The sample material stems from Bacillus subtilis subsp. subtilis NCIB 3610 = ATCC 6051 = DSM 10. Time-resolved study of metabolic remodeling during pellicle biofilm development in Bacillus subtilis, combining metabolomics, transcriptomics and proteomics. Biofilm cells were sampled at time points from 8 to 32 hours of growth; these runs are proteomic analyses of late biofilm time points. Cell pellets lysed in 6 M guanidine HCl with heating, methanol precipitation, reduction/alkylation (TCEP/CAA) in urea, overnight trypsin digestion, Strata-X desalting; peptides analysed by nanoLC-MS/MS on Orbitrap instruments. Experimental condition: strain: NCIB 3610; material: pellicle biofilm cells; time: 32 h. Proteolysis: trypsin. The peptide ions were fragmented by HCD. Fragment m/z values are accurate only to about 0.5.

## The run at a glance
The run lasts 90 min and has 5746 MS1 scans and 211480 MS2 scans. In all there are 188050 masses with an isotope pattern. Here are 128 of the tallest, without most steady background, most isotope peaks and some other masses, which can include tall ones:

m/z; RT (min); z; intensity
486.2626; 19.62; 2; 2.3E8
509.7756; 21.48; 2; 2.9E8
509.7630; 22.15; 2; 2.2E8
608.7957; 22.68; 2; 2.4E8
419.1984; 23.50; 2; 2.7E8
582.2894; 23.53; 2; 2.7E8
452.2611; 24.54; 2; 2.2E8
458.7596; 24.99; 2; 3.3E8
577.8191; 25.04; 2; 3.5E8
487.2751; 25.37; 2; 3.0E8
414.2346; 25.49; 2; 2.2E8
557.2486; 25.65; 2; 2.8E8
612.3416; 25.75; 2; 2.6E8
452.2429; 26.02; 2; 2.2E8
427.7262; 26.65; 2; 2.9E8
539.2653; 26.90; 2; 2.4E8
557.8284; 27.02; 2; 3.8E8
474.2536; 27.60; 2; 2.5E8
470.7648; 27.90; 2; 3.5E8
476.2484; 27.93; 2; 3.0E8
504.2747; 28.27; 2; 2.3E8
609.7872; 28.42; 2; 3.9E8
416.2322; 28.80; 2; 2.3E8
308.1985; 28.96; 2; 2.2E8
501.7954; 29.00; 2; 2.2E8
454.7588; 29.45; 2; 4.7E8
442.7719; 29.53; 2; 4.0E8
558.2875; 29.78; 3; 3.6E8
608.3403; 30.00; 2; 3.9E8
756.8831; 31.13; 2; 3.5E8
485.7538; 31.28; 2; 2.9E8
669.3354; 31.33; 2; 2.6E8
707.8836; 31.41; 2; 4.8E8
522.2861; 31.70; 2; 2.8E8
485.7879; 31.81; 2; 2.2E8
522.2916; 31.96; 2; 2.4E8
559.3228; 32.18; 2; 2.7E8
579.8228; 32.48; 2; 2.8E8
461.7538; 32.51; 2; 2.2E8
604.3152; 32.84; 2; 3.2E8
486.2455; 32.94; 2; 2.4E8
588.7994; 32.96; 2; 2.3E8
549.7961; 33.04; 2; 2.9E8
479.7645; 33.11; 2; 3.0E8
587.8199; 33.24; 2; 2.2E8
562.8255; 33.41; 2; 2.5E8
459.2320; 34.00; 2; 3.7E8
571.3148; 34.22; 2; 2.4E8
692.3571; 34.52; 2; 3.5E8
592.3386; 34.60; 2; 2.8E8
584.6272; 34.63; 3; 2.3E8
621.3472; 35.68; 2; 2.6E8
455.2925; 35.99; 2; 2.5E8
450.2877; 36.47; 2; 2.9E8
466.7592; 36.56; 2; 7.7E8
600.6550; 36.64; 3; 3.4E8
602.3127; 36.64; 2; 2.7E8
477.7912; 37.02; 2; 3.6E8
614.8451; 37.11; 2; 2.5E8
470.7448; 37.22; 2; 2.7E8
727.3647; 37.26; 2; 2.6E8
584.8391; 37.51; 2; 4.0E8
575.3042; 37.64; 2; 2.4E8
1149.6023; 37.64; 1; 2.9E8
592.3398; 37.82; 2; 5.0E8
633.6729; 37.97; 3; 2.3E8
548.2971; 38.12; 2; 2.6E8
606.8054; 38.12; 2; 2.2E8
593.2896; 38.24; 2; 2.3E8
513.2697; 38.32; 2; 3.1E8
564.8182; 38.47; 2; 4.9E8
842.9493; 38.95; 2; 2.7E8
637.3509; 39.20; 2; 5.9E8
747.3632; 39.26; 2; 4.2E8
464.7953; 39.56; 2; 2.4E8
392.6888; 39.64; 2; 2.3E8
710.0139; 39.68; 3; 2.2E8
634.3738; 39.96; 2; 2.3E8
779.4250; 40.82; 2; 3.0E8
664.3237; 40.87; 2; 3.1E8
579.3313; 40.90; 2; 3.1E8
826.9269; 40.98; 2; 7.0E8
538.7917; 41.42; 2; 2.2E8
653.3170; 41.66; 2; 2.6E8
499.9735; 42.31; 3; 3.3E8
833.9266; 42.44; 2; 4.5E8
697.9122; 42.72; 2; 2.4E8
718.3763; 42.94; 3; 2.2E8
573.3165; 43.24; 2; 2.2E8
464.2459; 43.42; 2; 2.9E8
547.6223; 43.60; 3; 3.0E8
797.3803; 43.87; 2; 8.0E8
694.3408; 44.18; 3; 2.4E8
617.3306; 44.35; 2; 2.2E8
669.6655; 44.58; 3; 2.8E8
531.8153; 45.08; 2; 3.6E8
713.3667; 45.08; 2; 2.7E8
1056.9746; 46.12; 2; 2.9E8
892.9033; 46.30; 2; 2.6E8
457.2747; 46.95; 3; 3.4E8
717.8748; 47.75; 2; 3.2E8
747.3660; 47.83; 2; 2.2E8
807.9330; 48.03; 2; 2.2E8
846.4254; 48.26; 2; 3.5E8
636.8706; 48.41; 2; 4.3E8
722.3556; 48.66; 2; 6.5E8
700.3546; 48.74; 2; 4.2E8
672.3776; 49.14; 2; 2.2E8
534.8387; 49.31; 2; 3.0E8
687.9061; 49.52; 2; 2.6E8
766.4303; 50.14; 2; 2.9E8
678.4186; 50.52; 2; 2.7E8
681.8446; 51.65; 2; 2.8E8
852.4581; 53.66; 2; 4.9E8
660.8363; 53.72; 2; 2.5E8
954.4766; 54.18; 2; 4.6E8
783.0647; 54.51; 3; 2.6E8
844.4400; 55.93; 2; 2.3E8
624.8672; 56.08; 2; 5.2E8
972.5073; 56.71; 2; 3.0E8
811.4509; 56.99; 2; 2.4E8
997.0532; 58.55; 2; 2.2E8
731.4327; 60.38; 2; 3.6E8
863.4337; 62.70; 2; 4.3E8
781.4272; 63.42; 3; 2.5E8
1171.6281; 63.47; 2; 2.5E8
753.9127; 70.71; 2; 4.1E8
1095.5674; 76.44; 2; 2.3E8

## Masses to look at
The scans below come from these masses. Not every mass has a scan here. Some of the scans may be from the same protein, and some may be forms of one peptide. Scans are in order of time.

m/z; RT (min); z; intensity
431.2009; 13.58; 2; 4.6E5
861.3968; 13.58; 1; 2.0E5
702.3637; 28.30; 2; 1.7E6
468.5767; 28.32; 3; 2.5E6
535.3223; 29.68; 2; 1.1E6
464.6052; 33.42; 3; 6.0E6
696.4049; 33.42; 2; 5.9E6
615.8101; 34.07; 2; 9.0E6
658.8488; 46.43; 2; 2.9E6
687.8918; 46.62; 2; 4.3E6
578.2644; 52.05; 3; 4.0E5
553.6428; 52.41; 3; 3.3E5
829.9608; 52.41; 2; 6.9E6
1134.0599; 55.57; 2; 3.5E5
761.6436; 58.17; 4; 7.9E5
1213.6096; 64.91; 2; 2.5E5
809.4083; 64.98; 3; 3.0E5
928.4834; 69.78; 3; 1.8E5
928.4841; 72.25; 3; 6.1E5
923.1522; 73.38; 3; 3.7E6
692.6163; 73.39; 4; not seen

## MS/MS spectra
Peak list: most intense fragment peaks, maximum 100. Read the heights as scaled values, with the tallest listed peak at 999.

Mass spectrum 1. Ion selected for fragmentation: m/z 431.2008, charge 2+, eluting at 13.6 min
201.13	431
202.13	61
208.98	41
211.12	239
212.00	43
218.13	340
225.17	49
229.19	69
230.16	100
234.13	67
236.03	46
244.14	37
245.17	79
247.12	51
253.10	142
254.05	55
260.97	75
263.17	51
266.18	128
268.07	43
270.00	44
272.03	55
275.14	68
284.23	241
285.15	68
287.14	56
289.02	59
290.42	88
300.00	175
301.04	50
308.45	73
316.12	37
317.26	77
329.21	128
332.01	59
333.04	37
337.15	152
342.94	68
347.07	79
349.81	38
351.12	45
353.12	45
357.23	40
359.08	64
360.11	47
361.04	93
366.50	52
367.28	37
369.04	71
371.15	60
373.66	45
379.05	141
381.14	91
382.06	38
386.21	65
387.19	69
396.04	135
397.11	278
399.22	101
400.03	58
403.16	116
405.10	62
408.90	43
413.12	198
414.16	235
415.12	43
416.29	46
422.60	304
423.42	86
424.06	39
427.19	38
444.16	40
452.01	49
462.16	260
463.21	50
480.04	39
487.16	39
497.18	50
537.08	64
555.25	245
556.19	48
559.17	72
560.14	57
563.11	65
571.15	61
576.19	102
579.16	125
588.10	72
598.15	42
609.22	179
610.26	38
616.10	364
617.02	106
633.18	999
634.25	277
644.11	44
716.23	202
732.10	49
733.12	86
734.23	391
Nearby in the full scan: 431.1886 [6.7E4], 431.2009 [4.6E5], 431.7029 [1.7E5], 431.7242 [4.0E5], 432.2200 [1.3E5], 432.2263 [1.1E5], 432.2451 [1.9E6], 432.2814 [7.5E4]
Candidate peptides:
1. EVGNDEAK (high, 99%)
Source protein: tRNA threonylcarbamoyladenosine dehydratase (tcdA, O32037)
Ion assignments:
218.13,y2
347.07,y3
462.16,y4
576.19,y5
633.18,y6
229.19,b2
329.21,y3-H2O
211.12,b2-H2O
268.07,b3-H2O
497.18,b5-H2O
201.13,a2
422.60,precursor-H2O²⁺
463.21,y4 iso1
634.25,y6 iso1

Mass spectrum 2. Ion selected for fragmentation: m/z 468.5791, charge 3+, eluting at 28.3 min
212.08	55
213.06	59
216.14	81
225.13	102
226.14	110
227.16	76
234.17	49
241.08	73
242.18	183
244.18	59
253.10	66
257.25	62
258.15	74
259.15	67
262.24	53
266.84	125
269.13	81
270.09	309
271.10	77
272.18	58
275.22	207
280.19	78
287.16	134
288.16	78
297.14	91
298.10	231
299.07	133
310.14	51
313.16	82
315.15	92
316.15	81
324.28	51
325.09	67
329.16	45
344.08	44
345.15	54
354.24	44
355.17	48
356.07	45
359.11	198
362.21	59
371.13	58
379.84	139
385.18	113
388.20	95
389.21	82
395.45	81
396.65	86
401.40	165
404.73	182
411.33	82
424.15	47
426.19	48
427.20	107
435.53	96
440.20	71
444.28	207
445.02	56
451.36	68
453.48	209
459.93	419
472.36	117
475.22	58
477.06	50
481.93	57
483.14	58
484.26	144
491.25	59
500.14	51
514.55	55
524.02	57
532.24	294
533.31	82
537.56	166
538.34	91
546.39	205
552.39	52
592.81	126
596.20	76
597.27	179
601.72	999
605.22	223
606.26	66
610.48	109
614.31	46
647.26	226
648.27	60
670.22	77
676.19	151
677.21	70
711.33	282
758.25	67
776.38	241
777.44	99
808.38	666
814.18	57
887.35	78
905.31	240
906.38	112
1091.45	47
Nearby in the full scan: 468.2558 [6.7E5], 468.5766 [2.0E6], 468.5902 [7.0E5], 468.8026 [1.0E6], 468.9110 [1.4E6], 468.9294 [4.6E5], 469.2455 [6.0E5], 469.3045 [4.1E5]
Candidate peptides:
1. ALQWEEDGSIKK (high, 99%)
Source protein: Probable quorum-quenching lactonase YtnP (ytnP, O34760)
Ion assignments:
275.22,y2
388.20,y3
475.22,y4
532.24,y5
647.26,y6
324.28,y6²⁺
776.38,y7
905.31,y8
453.48,y8²⁺
1091.45,y9
546.39,y9²⁺
610.48,y10²⁺
313.16,b3
601.72,y10-H2O²⁺ or y10-NH3²⁺
533.31,y5 iso1
648.27,y6 iso1
777.44,y7 iso1
906.38,y8 iso1

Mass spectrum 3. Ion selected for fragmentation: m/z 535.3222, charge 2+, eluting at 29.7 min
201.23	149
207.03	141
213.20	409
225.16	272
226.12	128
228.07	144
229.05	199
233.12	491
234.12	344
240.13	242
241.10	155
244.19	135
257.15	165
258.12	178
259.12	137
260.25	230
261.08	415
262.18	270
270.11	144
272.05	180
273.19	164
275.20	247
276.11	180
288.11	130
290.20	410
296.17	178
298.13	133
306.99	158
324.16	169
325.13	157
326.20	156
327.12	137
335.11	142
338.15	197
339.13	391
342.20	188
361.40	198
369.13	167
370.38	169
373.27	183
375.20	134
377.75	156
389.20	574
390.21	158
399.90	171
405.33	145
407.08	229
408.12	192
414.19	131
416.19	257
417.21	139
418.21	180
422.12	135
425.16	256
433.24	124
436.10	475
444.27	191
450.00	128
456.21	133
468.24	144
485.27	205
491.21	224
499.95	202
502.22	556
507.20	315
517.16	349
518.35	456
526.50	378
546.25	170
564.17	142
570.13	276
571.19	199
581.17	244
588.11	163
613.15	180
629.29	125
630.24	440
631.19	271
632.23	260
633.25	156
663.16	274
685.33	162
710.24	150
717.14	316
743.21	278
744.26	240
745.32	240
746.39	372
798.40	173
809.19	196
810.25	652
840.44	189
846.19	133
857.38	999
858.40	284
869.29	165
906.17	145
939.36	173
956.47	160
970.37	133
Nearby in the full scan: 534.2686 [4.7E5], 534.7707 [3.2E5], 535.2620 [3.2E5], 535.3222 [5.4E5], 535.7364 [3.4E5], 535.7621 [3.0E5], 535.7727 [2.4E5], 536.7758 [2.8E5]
Candidate peptides:
1. VLNNNAALIK (fairly high, 90%)
Source protein: SacPA operon antiterminator (sacT, P26212)
Ion assignments:
260.25,y2
373.27,y3
444.27,y4
629.29,y6
743.21,y7
857.38,y8
970.37,y9
213.20,b2
810.25,b8
526.50,precursor-H2O²⁺
858.40,y8 iso1

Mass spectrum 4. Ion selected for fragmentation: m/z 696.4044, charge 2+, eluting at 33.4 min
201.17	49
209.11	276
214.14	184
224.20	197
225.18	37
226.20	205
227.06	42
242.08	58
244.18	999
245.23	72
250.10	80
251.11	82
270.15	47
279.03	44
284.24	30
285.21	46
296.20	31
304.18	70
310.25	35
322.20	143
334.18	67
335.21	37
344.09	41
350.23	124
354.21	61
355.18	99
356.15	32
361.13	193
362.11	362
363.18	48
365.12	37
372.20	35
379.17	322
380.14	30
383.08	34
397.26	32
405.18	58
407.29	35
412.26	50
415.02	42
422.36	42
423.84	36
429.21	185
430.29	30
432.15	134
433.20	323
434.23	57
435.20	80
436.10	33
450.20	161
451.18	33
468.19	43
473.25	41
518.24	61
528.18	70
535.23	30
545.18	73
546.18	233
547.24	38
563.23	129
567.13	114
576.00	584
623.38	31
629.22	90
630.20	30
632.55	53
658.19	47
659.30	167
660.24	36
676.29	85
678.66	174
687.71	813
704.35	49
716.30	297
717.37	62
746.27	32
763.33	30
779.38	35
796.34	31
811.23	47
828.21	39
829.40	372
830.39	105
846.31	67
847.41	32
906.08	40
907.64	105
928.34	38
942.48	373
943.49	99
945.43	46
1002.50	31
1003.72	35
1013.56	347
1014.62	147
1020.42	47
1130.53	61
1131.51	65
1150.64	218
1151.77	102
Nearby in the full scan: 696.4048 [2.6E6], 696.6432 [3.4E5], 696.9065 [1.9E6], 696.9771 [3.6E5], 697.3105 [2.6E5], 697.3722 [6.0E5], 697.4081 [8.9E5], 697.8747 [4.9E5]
Candidate peptides:
1. QLHALLSTVGQPK (high, 99%)
Source protein: tRNA threonylcarbamoyladenosine dehydratase (tcdA, O32037)
Ion assignments:
244.18,y2
372.20,y3
429.21,y4
528.18,y5
629.22,y6
716.30,y7
829.40,y8
942.48,y9
1013.56,y10
1150.64,y11
576.00,y11²⁺
242.08,b2
379.17,b3
450.20,b4
563.23,b5
676.29,b6
763.33,b7
226.20,y2-H2O
354.21,y3-H2O
355.18,y3-NH3
412.26,y4-NH3
224.20,b2-H2O
361.13,b3-H2O
362.11,b3-NH3
432.15,b4-H2O
433.20,b4-NH3
545.18,b5-H2O
546.18,b5-NH3
659.30,b6-NH3
945.43,b9-H2O
1002.50,b10-H2O
1130.53,b11-H2O
1131.51,b11-NH3
214.14,a2
535.23,a5
687.71,precursor-H2O²⁺
356.15,y3-NH3 iso1
363.18,b3-NH3 iso1
380.14,b3 iso1
430.29,y4 iso1
434.23,b4-NH3 iso1
451.18,b4 iso1
547.24,b5-NH3 iso1
630.20,y6 iso1
660.24,b6-NH3 iso1
717.37,y7 iso1
830.39,y8 iso1
943.49,y9 iso1
1014.62,y10 iso1
1151.77,y11 iso1

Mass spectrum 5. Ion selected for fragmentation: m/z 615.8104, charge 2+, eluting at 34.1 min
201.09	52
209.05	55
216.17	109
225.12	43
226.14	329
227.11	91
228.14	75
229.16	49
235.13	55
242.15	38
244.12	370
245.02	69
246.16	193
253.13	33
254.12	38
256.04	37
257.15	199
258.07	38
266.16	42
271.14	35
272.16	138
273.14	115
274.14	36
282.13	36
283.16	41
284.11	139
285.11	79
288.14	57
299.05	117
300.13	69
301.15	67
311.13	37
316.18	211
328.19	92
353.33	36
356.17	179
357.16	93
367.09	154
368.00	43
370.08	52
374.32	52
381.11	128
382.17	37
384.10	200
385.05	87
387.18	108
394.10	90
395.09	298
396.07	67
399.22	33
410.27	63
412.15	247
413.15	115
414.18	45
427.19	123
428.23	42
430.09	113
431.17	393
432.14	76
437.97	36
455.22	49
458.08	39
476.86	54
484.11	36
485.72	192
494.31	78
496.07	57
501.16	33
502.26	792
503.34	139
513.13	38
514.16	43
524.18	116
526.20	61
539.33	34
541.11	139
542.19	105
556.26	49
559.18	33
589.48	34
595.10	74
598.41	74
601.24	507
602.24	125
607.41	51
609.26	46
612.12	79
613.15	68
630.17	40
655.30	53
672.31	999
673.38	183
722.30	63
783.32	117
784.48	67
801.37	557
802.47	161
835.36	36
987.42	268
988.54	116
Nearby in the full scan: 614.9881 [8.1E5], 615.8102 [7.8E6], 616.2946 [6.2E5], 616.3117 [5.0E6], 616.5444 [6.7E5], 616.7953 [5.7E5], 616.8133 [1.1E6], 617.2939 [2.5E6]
Candidate peptides:
1. ENWEAVAGQVK (high, 99%)
Source protein: Probable quorum-quenching lactonase YtnP (ytnP, O34760)
Ion assignments:
246.16,y2
431.17,y4
502.26,y5
601.24,y6
672.31,y7
801.37,y8
987.42,y9
244.12,b2
430.09,b3
559.18,b4
630.17,b5
356.17,y3-H2O
655.30,y7-NH3
226.14,b2-H2O
412.15,b3-H2O
541.11,b4-H2O
612.12,b5-H2O
783.32,y8-H2O or b7-NH3
432.14,y4 iso1
503.34,y5 iso1
602.24,y6 iso1
673.38,y7 iso1
802.47,y8 iso1
988.54,y9 iso1

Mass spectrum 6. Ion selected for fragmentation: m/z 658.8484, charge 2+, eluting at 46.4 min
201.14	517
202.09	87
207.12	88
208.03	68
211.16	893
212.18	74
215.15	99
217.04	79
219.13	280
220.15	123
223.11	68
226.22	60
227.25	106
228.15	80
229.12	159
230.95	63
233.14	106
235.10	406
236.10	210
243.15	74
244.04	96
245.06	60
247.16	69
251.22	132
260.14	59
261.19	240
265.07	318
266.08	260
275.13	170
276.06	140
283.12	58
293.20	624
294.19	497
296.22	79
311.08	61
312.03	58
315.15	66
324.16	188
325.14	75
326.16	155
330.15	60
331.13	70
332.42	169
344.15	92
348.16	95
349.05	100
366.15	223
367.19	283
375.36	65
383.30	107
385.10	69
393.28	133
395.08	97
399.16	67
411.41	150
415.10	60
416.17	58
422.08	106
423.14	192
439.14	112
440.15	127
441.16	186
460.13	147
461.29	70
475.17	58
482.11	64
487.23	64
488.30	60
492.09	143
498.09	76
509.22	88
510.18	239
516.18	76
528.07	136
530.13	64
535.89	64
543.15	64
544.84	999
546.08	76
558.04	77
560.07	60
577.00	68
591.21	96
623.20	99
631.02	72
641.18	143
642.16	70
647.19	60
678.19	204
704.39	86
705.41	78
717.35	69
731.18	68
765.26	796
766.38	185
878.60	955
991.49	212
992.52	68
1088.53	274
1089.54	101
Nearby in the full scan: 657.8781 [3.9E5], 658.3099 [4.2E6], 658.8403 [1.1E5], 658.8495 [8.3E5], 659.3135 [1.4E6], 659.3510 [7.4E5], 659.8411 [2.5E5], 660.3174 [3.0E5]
Candidate peptides:
1. DIPLISSMGAANK (high, 99%)
Source protein: tRNA threonylcarbamoyladenosine dehydratase (tcdA, O32037)
Ion assignments:
261.19,y2
460.13,y5
591.21,y6
678.19,y7
765.26,y8
383.30,y8²⁺
878.60,y9
991.49,y10
1088.53,y11
544.84,y11²⁺
229.12,b2
326.16,b3
439.14,b4
243.15,y2-H2O
244.04,y2-NH3
315.15,y3-NH3
385.10,y4-H2O
211.16,b2-H2O
201.14,a2
766.38,y8 iso1
992.52,y10 iso1
1089.54,y11 iso1

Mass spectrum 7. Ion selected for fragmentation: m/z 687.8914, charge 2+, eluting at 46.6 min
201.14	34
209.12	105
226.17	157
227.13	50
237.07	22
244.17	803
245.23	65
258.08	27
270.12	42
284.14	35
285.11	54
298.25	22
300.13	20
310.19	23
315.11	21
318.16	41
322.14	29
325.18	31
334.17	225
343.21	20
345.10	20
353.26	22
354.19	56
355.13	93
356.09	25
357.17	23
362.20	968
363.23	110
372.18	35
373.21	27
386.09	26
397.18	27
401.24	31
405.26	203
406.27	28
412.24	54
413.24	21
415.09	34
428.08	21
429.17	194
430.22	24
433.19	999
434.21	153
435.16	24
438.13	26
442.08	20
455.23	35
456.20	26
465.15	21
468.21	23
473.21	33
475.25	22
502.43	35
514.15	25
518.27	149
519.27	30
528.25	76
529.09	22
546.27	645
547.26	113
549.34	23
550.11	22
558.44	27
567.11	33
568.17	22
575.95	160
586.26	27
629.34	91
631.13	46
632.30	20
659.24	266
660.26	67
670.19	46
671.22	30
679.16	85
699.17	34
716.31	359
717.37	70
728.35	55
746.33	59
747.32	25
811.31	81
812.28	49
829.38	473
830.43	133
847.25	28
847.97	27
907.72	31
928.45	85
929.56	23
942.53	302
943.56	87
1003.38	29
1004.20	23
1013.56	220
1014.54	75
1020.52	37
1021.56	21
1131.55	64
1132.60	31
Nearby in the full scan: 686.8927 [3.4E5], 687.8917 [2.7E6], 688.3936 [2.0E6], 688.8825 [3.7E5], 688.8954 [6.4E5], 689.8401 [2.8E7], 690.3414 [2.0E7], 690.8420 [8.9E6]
Compared with scan 4, the neutral mass is about 17.03 Da lighter. Recurring here: that scan's y3, y4, y6, y7, y8, y9, y10 and y11²⁺. Moved by the same mass: that scan's b3 to 362.20, b4 to 433.19, b5 to 546.27, b6 to 659.24, b7 to 746.33.
Candidate peptides:
1. [Gln->pyro-Glu]-QLHALLSTVGQPK (high, 99%)
Source protein: tRNA threonylcarbamoyladenosine dehydratase (tcdA, O32037)
Ion assignments:
244.17,y2
372.18,y3
429.17,y4
629.34,y6
716.31,y7
829.38,y8
942.53,y9
1013.56,y10
575.95,y11²⁺
362.20,b3
433.19,b4
546.27,b5
659.24,b6
746.33,b7
1131.55,b11
226.17,y2-H2O
354.19,y3-H2O
355.13,y3-NH3
345.10,b3-NH3
728.35,b7-H2O
928.45,b9-H2O
334.17,a3
405.26,a4
518.27,a5
679.16,precursor-H2O²⁺
356.09,y3-NH3 iso1
363.23,b3 iso1
430.22,y4 iso1
434.21,b4 iso1
547.26,b5 iso1
660.26,b6 iso1
717.37,y7 iso1
747.32,b7 iso1
943.56,y9 iso1
1014.54,y10 iso1

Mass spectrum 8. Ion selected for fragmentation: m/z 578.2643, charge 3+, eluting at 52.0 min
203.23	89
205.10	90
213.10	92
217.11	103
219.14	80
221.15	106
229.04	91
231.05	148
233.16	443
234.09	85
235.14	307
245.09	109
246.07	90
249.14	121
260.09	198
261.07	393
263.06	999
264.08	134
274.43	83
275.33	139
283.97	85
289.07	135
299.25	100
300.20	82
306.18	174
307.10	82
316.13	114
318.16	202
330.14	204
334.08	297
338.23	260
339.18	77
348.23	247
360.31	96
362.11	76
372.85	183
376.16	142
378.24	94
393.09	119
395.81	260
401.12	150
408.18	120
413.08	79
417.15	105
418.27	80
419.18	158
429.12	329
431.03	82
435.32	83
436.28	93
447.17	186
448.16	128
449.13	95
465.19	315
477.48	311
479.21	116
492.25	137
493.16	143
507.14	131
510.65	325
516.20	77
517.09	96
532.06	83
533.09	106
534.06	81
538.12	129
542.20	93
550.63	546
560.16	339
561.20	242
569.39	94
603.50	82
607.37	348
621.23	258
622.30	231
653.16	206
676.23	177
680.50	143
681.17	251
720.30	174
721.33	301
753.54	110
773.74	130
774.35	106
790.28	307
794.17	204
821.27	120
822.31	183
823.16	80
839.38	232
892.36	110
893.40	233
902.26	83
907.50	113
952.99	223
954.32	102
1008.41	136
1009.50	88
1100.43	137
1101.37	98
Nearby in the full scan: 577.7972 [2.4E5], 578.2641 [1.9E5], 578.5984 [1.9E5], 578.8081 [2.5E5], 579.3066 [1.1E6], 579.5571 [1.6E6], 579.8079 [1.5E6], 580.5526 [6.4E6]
Candidate peptides:
1. DAWFIFYHDAEYR (high, 99%)
Source protein: Probable quorum-quenching lactonase YtnP (ytnP, O34760)
Ion assignments:
338.23,y2
538.12,y4
653.16,y5
790.28,y6
395.81,y6²⁺
477.48,y7²⁺
1100.43,y8
550.63,y8²⁺
607.37,y9²⁺
773.74,y11²⁺
516.20,y11³⁺
1101.37,y8 iso1

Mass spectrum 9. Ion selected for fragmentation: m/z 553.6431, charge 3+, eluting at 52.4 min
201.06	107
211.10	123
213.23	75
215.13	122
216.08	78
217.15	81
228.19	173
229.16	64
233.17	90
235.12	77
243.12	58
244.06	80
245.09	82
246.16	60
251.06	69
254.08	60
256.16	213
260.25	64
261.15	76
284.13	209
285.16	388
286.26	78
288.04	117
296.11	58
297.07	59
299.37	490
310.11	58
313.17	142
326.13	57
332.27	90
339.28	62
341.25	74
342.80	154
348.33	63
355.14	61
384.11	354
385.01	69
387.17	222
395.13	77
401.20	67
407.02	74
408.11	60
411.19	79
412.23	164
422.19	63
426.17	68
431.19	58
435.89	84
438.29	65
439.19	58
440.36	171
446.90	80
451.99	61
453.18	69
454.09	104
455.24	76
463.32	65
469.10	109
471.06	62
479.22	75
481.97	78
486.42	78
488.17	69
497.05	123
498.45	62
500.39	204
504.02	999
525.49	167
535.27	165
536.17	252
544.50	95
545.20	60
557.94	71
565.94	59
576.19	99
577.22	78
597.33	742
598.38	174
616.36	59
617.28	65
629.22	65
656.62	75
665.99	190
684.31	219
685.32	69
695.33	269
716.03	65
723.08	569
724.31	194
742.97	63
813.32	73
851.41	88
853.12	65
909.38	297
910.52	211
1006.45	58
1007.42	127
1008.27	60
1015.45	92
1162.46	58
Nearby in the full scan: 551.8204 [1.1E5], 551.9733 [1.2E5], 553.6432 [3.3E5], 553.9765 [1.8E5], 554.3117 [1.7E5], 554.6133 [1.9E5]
Candidate peptides:
1. GVQVIFSDESPIVIR (high, 99%)
Source protein: tRNA threonylcarbamoyladenosine dehydratase (tcdA, O32037)
Ion assignments:
288.04,y2
387.17,y3
500.39,y4
597.33,y5
299.37,y5²⁺
684.31,y6
342.80,y6²⁺
813.32,y7
1015.45,y9
1162.46,y10
285.16,b3
384.11,b4
488.17,b9²⁺
385.01,b4 iso1
598.38,y5 iso1
685.32,y6 iso1

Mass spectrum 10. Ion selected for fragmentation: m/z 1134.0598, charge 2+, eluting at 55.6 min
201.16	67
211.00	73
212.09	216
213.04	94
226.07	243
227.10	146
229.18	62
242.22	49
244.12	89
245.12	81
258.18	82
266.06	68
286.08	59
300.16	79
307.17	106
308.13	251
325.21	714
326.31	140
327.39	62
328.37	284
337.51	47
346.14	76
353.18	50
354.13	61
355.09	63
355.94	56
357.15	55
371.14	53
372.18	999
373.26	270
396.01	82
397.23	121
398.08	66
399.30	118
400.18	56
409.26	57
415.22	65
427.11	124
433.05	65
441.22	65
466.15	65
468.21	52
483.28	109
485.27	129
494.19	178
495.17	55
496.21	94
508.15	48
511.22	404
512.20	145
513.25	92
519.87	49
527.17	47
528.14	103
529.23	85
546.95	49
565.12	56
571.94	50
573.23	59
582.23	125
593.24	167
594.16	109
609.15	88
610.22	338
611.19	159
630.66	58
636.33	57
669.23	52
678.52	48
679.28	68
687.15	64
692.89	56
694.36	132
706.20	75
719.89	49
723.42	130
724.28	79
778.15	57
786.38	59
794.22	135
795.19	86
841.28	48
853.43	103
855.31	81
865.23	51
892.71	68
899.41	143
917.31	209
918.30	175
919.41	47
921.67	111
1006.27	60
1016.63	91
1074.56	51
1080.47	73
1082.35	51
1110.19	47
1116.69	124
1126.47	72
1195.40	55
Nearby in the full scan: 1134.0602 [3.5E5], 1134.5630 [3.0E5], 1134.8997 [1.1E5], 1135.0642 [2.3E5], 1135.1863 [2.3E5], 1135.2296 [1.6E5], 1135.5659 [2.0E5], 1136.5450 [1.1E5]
Candidate peptides:
1. NPLWVLAYDDYPM[Oxidation]TSIPQK (high, 99%)
Source protein: Probable quorum-quenching lactonase YtnP (ytnP, O34760)
Ion assignments:
372.18,y3
485.27,y4
917.31,y8
1080.47,y9
212.09,b2
325.21,b3
511.22,b4
610.22,b5
723.42,b6
258.18,y2-NH3
354.13,y3-H2O
468.21,y4-NH3
899.41,y8-H2O
307.17,b3-H2O
308.13,b3-NH3
494.19,b4-NH3
593.24,b5-NH3
483.28,a4
582.23,a5
373.26,y3 iso1
495.17,b4-NH3 iso1
512.20,b4 iso1
611.19,b5 iso1
724.28,b6 iso1

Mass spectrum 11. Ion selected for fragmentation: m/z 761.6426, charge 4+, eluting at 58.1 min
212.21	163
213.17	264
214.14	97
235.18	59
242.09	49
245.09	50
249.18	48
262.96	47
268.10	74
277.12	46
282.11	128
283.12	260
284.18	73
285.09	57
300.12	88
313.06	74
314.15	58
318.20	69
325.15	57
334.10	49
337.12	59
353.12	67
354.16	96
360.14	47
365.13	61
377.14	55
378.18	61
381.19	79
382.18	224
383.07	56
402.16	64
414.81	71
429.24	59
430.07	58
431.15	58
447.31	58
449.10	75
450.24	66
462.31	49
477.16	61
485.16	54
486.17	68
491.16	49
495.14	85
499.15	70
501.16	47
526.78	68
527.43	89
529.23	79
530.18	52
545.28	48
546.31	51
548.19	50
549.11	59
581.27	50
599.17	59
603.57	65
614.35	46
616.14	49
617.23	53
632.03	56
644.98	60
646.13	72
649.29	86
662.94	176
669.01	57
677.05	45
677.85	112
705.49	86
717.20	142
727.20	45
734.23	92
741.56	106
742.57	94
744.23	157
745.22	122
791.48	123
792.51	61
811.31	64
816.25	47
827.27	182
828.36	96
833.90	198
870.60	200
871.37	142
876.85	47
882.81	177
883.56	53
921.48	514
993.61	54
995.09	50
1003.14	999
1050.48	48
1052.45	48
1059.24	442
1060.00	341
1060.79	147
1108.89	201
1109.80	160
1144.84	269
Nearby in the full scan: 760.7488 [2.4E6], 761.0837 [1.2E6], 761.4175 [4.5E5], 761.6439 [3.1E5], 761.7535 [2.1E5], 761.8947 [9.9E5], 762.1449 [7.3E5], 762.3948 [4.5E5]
Candidate peptides:
1. LVSVFPNAVIYTSAVEWDEMRHPNIR (high, 99%)
Source protein: Probable quorum-quenching lactonase YtnP (ytnP, O34760)
Ion assignments:
402.16,y3
499.15,y4
791.48,y12²⁺
827.27,y13²⁺
870.60,y14²⁺
1059.24,y17²⁺
1108.89,y18²⁺
882.81,y22³⁺
213.17,b2
300.12,b3
546.31,b5
282.11,b3-H2O

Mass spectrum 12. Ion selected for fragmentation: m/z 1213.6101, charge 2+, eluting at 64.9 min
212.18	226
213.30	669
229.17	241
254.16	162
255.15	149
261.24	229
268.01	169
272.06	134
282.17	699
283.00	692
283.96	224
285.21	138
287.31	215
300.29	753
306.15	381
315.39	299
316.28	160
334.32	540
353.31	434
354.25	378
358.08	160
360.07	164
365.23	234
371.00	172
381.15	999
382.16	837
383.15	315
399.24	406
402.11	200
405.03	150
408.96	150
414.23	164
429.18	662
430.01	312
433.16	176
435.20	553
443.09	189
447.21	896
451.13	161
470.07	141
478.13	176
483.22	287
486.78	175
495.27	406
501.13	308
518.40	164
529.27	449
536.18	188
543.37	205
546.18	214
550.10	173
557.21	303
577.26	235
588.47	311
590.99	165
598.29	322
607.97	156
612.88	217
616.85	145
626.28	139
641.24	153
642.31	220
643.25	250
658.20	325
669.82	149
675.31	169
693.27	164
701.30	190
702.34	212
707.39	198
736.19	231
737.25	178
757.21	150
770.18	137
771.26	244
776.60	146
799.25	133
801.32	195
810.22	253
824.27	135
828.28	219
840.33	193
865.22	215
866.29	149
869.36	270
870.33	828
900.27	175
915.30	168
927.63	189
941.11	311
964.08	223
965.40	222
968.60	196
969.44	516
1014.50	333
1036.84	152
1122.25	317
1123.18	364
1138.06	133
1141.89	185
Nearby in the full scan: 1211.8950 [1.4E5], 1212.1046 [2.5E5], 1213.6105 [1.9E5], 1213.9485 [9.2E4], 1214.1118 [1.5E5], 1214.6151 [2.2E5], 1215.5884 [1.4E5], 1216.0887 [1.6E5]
Relative to scan 11, the neutral mass is about 617.34 Da lighter. Shared peaks include that scan's b2, b3 and b5.
Candidate peptides:
1. LVSVFPNAVIYTSAVEWDEMR (high, 99%)
Source protein: Probable quorum-quenching lactonase YtnP (ytnP, O34760)
Ion assignments:
306.15,y2
435.20,y3
550.10,y4
736.19,y5
865.22,y6
1122.25,y9
941.11,y16²⁺
1014.50,y17²⁺
213.30,b2
300.29,b3
399.24,b4
546.18,b5
643.25,b6
828.28,b8
927.63,b9
282.17,b3-H2O
381.15,b4-H2O
272.06,a3
518.40,a5
866.29,y6 iso1

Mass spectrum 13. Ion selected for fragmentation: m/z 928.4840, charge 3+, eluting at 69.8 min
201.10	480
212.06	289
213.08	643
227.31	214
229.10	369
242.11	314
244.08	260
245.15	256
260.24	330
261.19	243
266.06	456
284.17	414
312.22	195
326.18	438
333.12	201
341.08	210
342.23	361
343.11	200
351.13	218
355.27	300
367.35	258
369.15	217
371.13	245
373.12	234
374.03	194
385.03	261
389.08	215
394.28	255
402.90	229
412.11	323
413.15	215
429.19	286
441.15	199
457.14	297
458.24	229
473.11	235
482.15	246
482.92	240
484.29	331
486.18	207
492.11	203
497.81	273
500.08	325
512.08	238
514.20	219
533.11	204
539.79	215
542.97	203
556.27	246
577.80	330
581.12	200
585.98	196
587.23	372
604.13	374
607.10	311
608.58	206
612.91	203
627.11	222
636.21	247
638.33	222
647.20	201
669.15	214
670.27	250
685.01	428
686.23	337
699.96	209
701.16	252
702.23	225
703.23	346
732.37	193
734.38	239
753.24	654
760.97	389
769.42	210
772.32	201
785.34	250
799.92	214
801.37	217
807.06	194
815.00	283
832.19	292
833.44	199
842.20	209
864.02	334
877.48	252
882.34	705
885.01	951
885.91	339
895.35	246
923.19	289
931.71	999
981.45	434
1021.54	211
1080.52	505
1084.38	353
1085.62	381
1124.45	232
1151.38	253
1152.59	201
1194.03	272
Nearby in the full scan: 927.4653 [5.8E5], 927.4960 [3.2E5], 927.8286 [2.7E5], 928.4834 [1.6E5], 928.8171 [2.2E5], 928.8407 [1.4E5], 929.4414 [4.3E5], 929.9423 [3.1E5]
Candidate peptides:
1. MPPSSNAFVPSVAGLIMGGHVVM[Oxidation]DLLK (high, 99%)
Source protein: tRNA threonylcarbamoyladenosine dehydratase (tcdA, O32037)
Ion assignments:
260.24,y2
373.12,y3
734.38,y6
1084.38,y10
542.97,y10²⁺
1085.62,y21²⁺
885.01,y26³⁺
229.10,b2
326.18,b3
500.08,b5
242.11,y2-H2O
355.27,y3-H2O
482.15,b5-H2O
201.10,a2

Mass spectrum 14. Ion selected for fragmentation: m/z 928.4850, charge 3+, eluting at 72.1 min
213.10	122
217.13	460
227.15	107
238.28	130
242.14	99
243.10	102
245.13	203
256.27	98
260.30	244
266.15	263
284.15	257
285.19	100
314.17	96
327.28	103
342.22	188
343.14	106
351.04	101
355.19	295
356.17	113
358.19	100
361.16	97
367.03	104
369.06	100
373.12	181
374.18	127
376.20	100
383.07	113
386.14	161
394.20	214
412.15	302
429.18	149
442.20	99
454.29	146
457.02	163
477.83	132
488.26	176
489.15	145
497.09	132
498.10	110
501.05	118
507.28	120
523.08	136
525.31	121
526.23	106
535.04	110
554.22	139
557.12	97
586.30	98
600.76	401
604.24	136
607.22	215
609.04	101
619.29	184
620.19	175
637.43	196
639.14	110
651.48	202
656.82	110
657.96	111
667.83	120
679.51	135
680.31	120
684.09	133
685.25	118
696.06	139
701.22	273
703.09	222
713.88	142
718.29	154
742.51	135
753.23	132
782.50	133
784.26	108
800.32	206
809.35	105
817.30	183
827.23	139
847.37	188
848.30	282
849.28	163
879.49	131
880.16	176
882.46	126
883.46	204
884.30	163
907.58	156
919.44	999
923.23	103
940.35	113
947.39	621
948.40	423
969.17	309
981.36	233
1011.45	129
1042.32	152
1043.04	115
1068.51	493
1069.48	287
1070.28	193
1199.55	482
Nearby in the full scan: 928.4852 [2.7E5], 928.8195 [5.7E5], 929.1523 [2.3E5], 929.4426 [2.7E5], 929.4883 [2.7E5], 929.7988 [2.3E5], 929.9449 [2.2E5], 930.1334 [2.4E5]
Candidate peptides:
1. M[Oxidation]PPSSNAFVPSVAGLIMGGHVVMDLLK (high, 99%)
Source protein: tRNA threonylcarbamoyladenosine dehydratase (tcdA, O32037)
Ion assignments:
488.26,y4
619.29,y5
718.29,y6
1011.45,y9
1068.51,y10
1199.55,y11
600.76,y11²⁺
919.44,y18²⁺
1042.32,y20²⁺
245.13,b2
429.18,b4
701.22,b7
848.30,b8
947.39,b9
651.48,b13²⁺
242.14,y2-H2O
243.10,y2-NH3
355.19,y3-H2O
217.13,a2
849.28,b8 iso1
948.40,b9 iso1
1069.48,y10 iso1

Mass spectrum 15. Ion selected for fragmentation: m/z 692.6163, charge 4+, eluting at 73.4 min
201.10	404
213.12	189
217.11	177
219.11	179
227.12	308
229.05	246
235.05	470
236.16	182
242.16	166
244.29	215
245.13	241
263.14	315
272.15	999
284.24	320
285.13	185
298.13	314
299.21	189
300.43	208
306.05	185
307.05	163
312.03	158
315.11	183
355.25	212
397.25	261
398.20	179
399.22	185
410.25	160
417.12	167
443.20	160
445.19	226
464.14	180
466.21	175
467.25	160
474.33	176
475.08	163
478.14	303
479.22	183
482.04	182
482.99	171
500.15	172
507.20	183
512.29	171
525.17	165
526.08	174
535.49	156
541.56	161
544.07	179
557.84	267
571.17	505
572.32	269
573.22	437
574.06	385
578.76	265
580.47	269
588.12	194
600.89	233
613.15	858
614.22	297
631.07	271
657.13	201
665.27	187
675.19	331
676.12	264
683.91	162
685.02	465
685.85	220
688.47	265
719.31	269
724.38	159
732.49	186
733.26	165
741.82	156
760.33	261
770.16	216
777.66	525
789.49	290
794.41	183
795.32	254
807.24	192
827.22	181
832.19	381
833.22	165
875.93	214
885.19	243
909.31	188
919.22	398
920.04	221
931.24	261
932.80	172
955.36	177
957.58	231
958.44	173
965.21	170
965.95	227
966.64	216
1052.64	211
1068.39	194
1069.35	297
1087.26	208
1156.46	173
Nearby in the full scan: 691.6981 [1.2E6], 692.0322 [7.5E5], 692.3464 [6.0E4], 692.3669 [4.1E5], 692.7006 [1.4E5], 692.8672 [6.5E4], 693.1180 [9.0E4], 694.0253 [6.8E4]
Compared with scan 13, the neutral mass is about 15.99 Da lighter. Recurring here: that scan's b2 and b5. Moved by the same mass: scan 13's y10 to 1068.39.
Candidate peptides:
1. MPPSSNAFVPSVAGLIMGGHVVMDLLK (high, 99%)
Source protein: tRNA threonylcarbamoyladenosine dehydratase (tcdA, O32037)
Ion assignments:
1068.39,y10
741.82,y14²⁺
777.66,y15²⁺
919.22,y18²⁺
613.15,y18³⁺
229.05,b2
500.15,b5
685.02,b7
832.19,b8
931.24,b9
482.04,b5-H2O
201.10,a2
298.13,a3
685.85,b7 iso1
833.22,b8 iso1

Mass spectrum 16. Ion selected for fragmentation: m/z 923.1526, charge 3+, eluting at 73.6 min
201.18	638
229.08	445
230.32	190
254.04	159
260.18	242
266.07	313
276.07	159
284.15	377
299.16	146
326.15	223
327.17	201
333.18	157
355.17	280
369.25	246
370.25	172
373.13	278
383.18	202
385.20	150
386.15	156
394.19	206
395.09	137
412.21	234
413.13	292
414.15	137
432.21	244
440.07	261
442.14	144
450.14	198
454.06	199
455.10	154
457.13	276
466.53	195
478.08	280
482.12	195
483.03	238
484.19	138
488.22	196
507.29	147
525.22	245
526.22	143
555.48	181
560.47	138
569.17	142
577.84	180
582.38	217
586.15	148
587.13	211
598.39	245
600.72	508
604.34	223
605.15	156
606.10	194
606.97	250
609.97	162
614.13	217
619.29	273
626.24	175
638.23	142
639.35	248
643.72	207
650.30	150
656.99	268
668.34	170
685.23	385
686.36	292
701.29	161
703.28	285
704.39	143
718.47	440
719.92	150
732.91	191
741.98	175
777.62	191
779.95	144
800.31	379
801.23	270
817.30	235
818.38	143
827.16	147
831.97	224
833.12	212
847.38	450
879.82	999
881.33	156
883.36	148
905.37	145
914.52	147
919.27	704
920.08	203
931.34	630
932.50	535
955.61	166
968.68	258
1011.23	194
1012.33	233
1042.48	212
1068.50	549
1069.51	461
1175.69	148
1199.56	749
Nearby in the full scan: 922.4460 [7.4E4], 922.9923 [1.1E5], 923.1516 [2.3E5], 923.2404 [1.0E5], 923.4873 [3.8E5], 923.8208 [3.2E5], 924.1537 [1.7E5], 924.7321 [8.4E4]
The same neutral mass as scan 15, at another charge and at about the same time. The peaks in common include scan 15's b2, b7, b9, y10, y14²⁺, y15²⁺ and y18²⁺.
Candidate peptides:
1. MPPSSNAFVPSVAGLIMGGHVVMDLLK (high, 99%)
Source protein: tRNA threonylcarbamoyladenosine dehydratase (tcdA, O32037)
Ion assignments:
260.18,y2
373.13,y3
488.22,y4
619.29,y5
718.47,y6
1068.50,y10
1199.56,y11
600.72,y11²⁺
656.99,y12²⁺
741.98,y14²⁺
777.62,y15²⁺
827.16,y16²⁺
919.27,y18²⁺
968.68,y19²⁺
847.38,y25³⁺
879.82,y26³⁺
229.08,b2
326.15,b3
413.13,b4
614.13,b6
685.23,b7
931.34,b9
355.17,y3-H2O
701.29,y6-NH3
482.12,b5-H2O
201.18,a2
1069.51,y10 iso1

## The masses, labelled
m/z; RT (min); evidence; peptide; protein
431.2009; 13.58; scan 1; EVGNDEAK; tcdA
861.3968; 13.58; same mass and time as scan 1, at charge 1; EVGNDEAK; tcdA
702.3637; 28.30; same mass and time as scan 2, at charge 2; ALQWEEDGSIKK; ytnP
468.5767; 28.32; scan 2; ALQWEEDGSIKK; ytnP
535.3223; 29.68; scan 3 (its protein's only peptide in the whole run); VLNNNAALIK; sacT (rests on one peptide)
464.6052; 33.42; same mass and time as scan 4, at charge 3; QLHALLSTVGQPK; tcdA
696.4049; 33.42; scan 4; QLHALLSTVGQPK; tcdA
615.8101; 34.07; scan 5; ENWEAVAGQVK; ytnP
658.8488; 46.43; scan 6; DIPLISSMGAANK; tcdA
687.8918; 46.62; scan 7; [Gln->pyro-Glu]-QLHALLSTVGQPK; tcdA
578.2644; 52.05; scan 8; DAWFIFYHDAEYR; ytnP
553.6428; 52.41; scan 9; GVQVIFSDESPIVIR; tcdA
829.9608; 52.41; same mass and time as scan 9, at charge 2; GVQVIFSDESPIVIR; tcdA
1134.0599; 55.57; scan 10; NPLWVLAYDDYPM[Oxidation]TSIPQK; ytnP
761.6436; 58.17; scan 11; LVSVFPNAVIYTSAVEWDEMRHPNIR; ytnP
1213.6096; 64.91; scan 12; LVSVFPNAVIYTSAVEWDEMR; ytnP
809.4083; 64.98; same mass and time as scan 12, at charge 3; LVSVFPNAVIYTSAVEWDEMR; ytnP
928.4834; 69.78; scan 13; MPPSSNAFVPSVAGLIMGGHVVM[Oxidation]DLLK; tcdA
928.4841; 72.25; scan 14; M[Oxidation]PPSSNAFVPSVAGLIMGGHVVMDLLK; tcdA
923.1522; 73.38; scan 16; MPPSSNAFVPSVAGLIMGGHVVMDLLK; tcdA
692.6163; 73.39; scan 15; MPPSSNAFVPSVAGLIMGGHVVMDLLK; tcdA

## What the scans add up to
- Scans 1, 4, 6, 7, 9, 13, 14, 15 and 16: 5 peptides of tRNA threonylcarbamoyladenosine dehydratase (tcdA, O32037). These scans cover residues 65-77, 138-150, 185-199, 205-212 and 218-244 of its 254 residues.
- Scans 2, 5, 8, 10, 11 and 12: 6 peptides of Probable quorum-quenching lactonase YtnP (ytnP, O34760). These scans cover residues 128-153, 161-171, 221-239 and 250-274 of its 281 residues.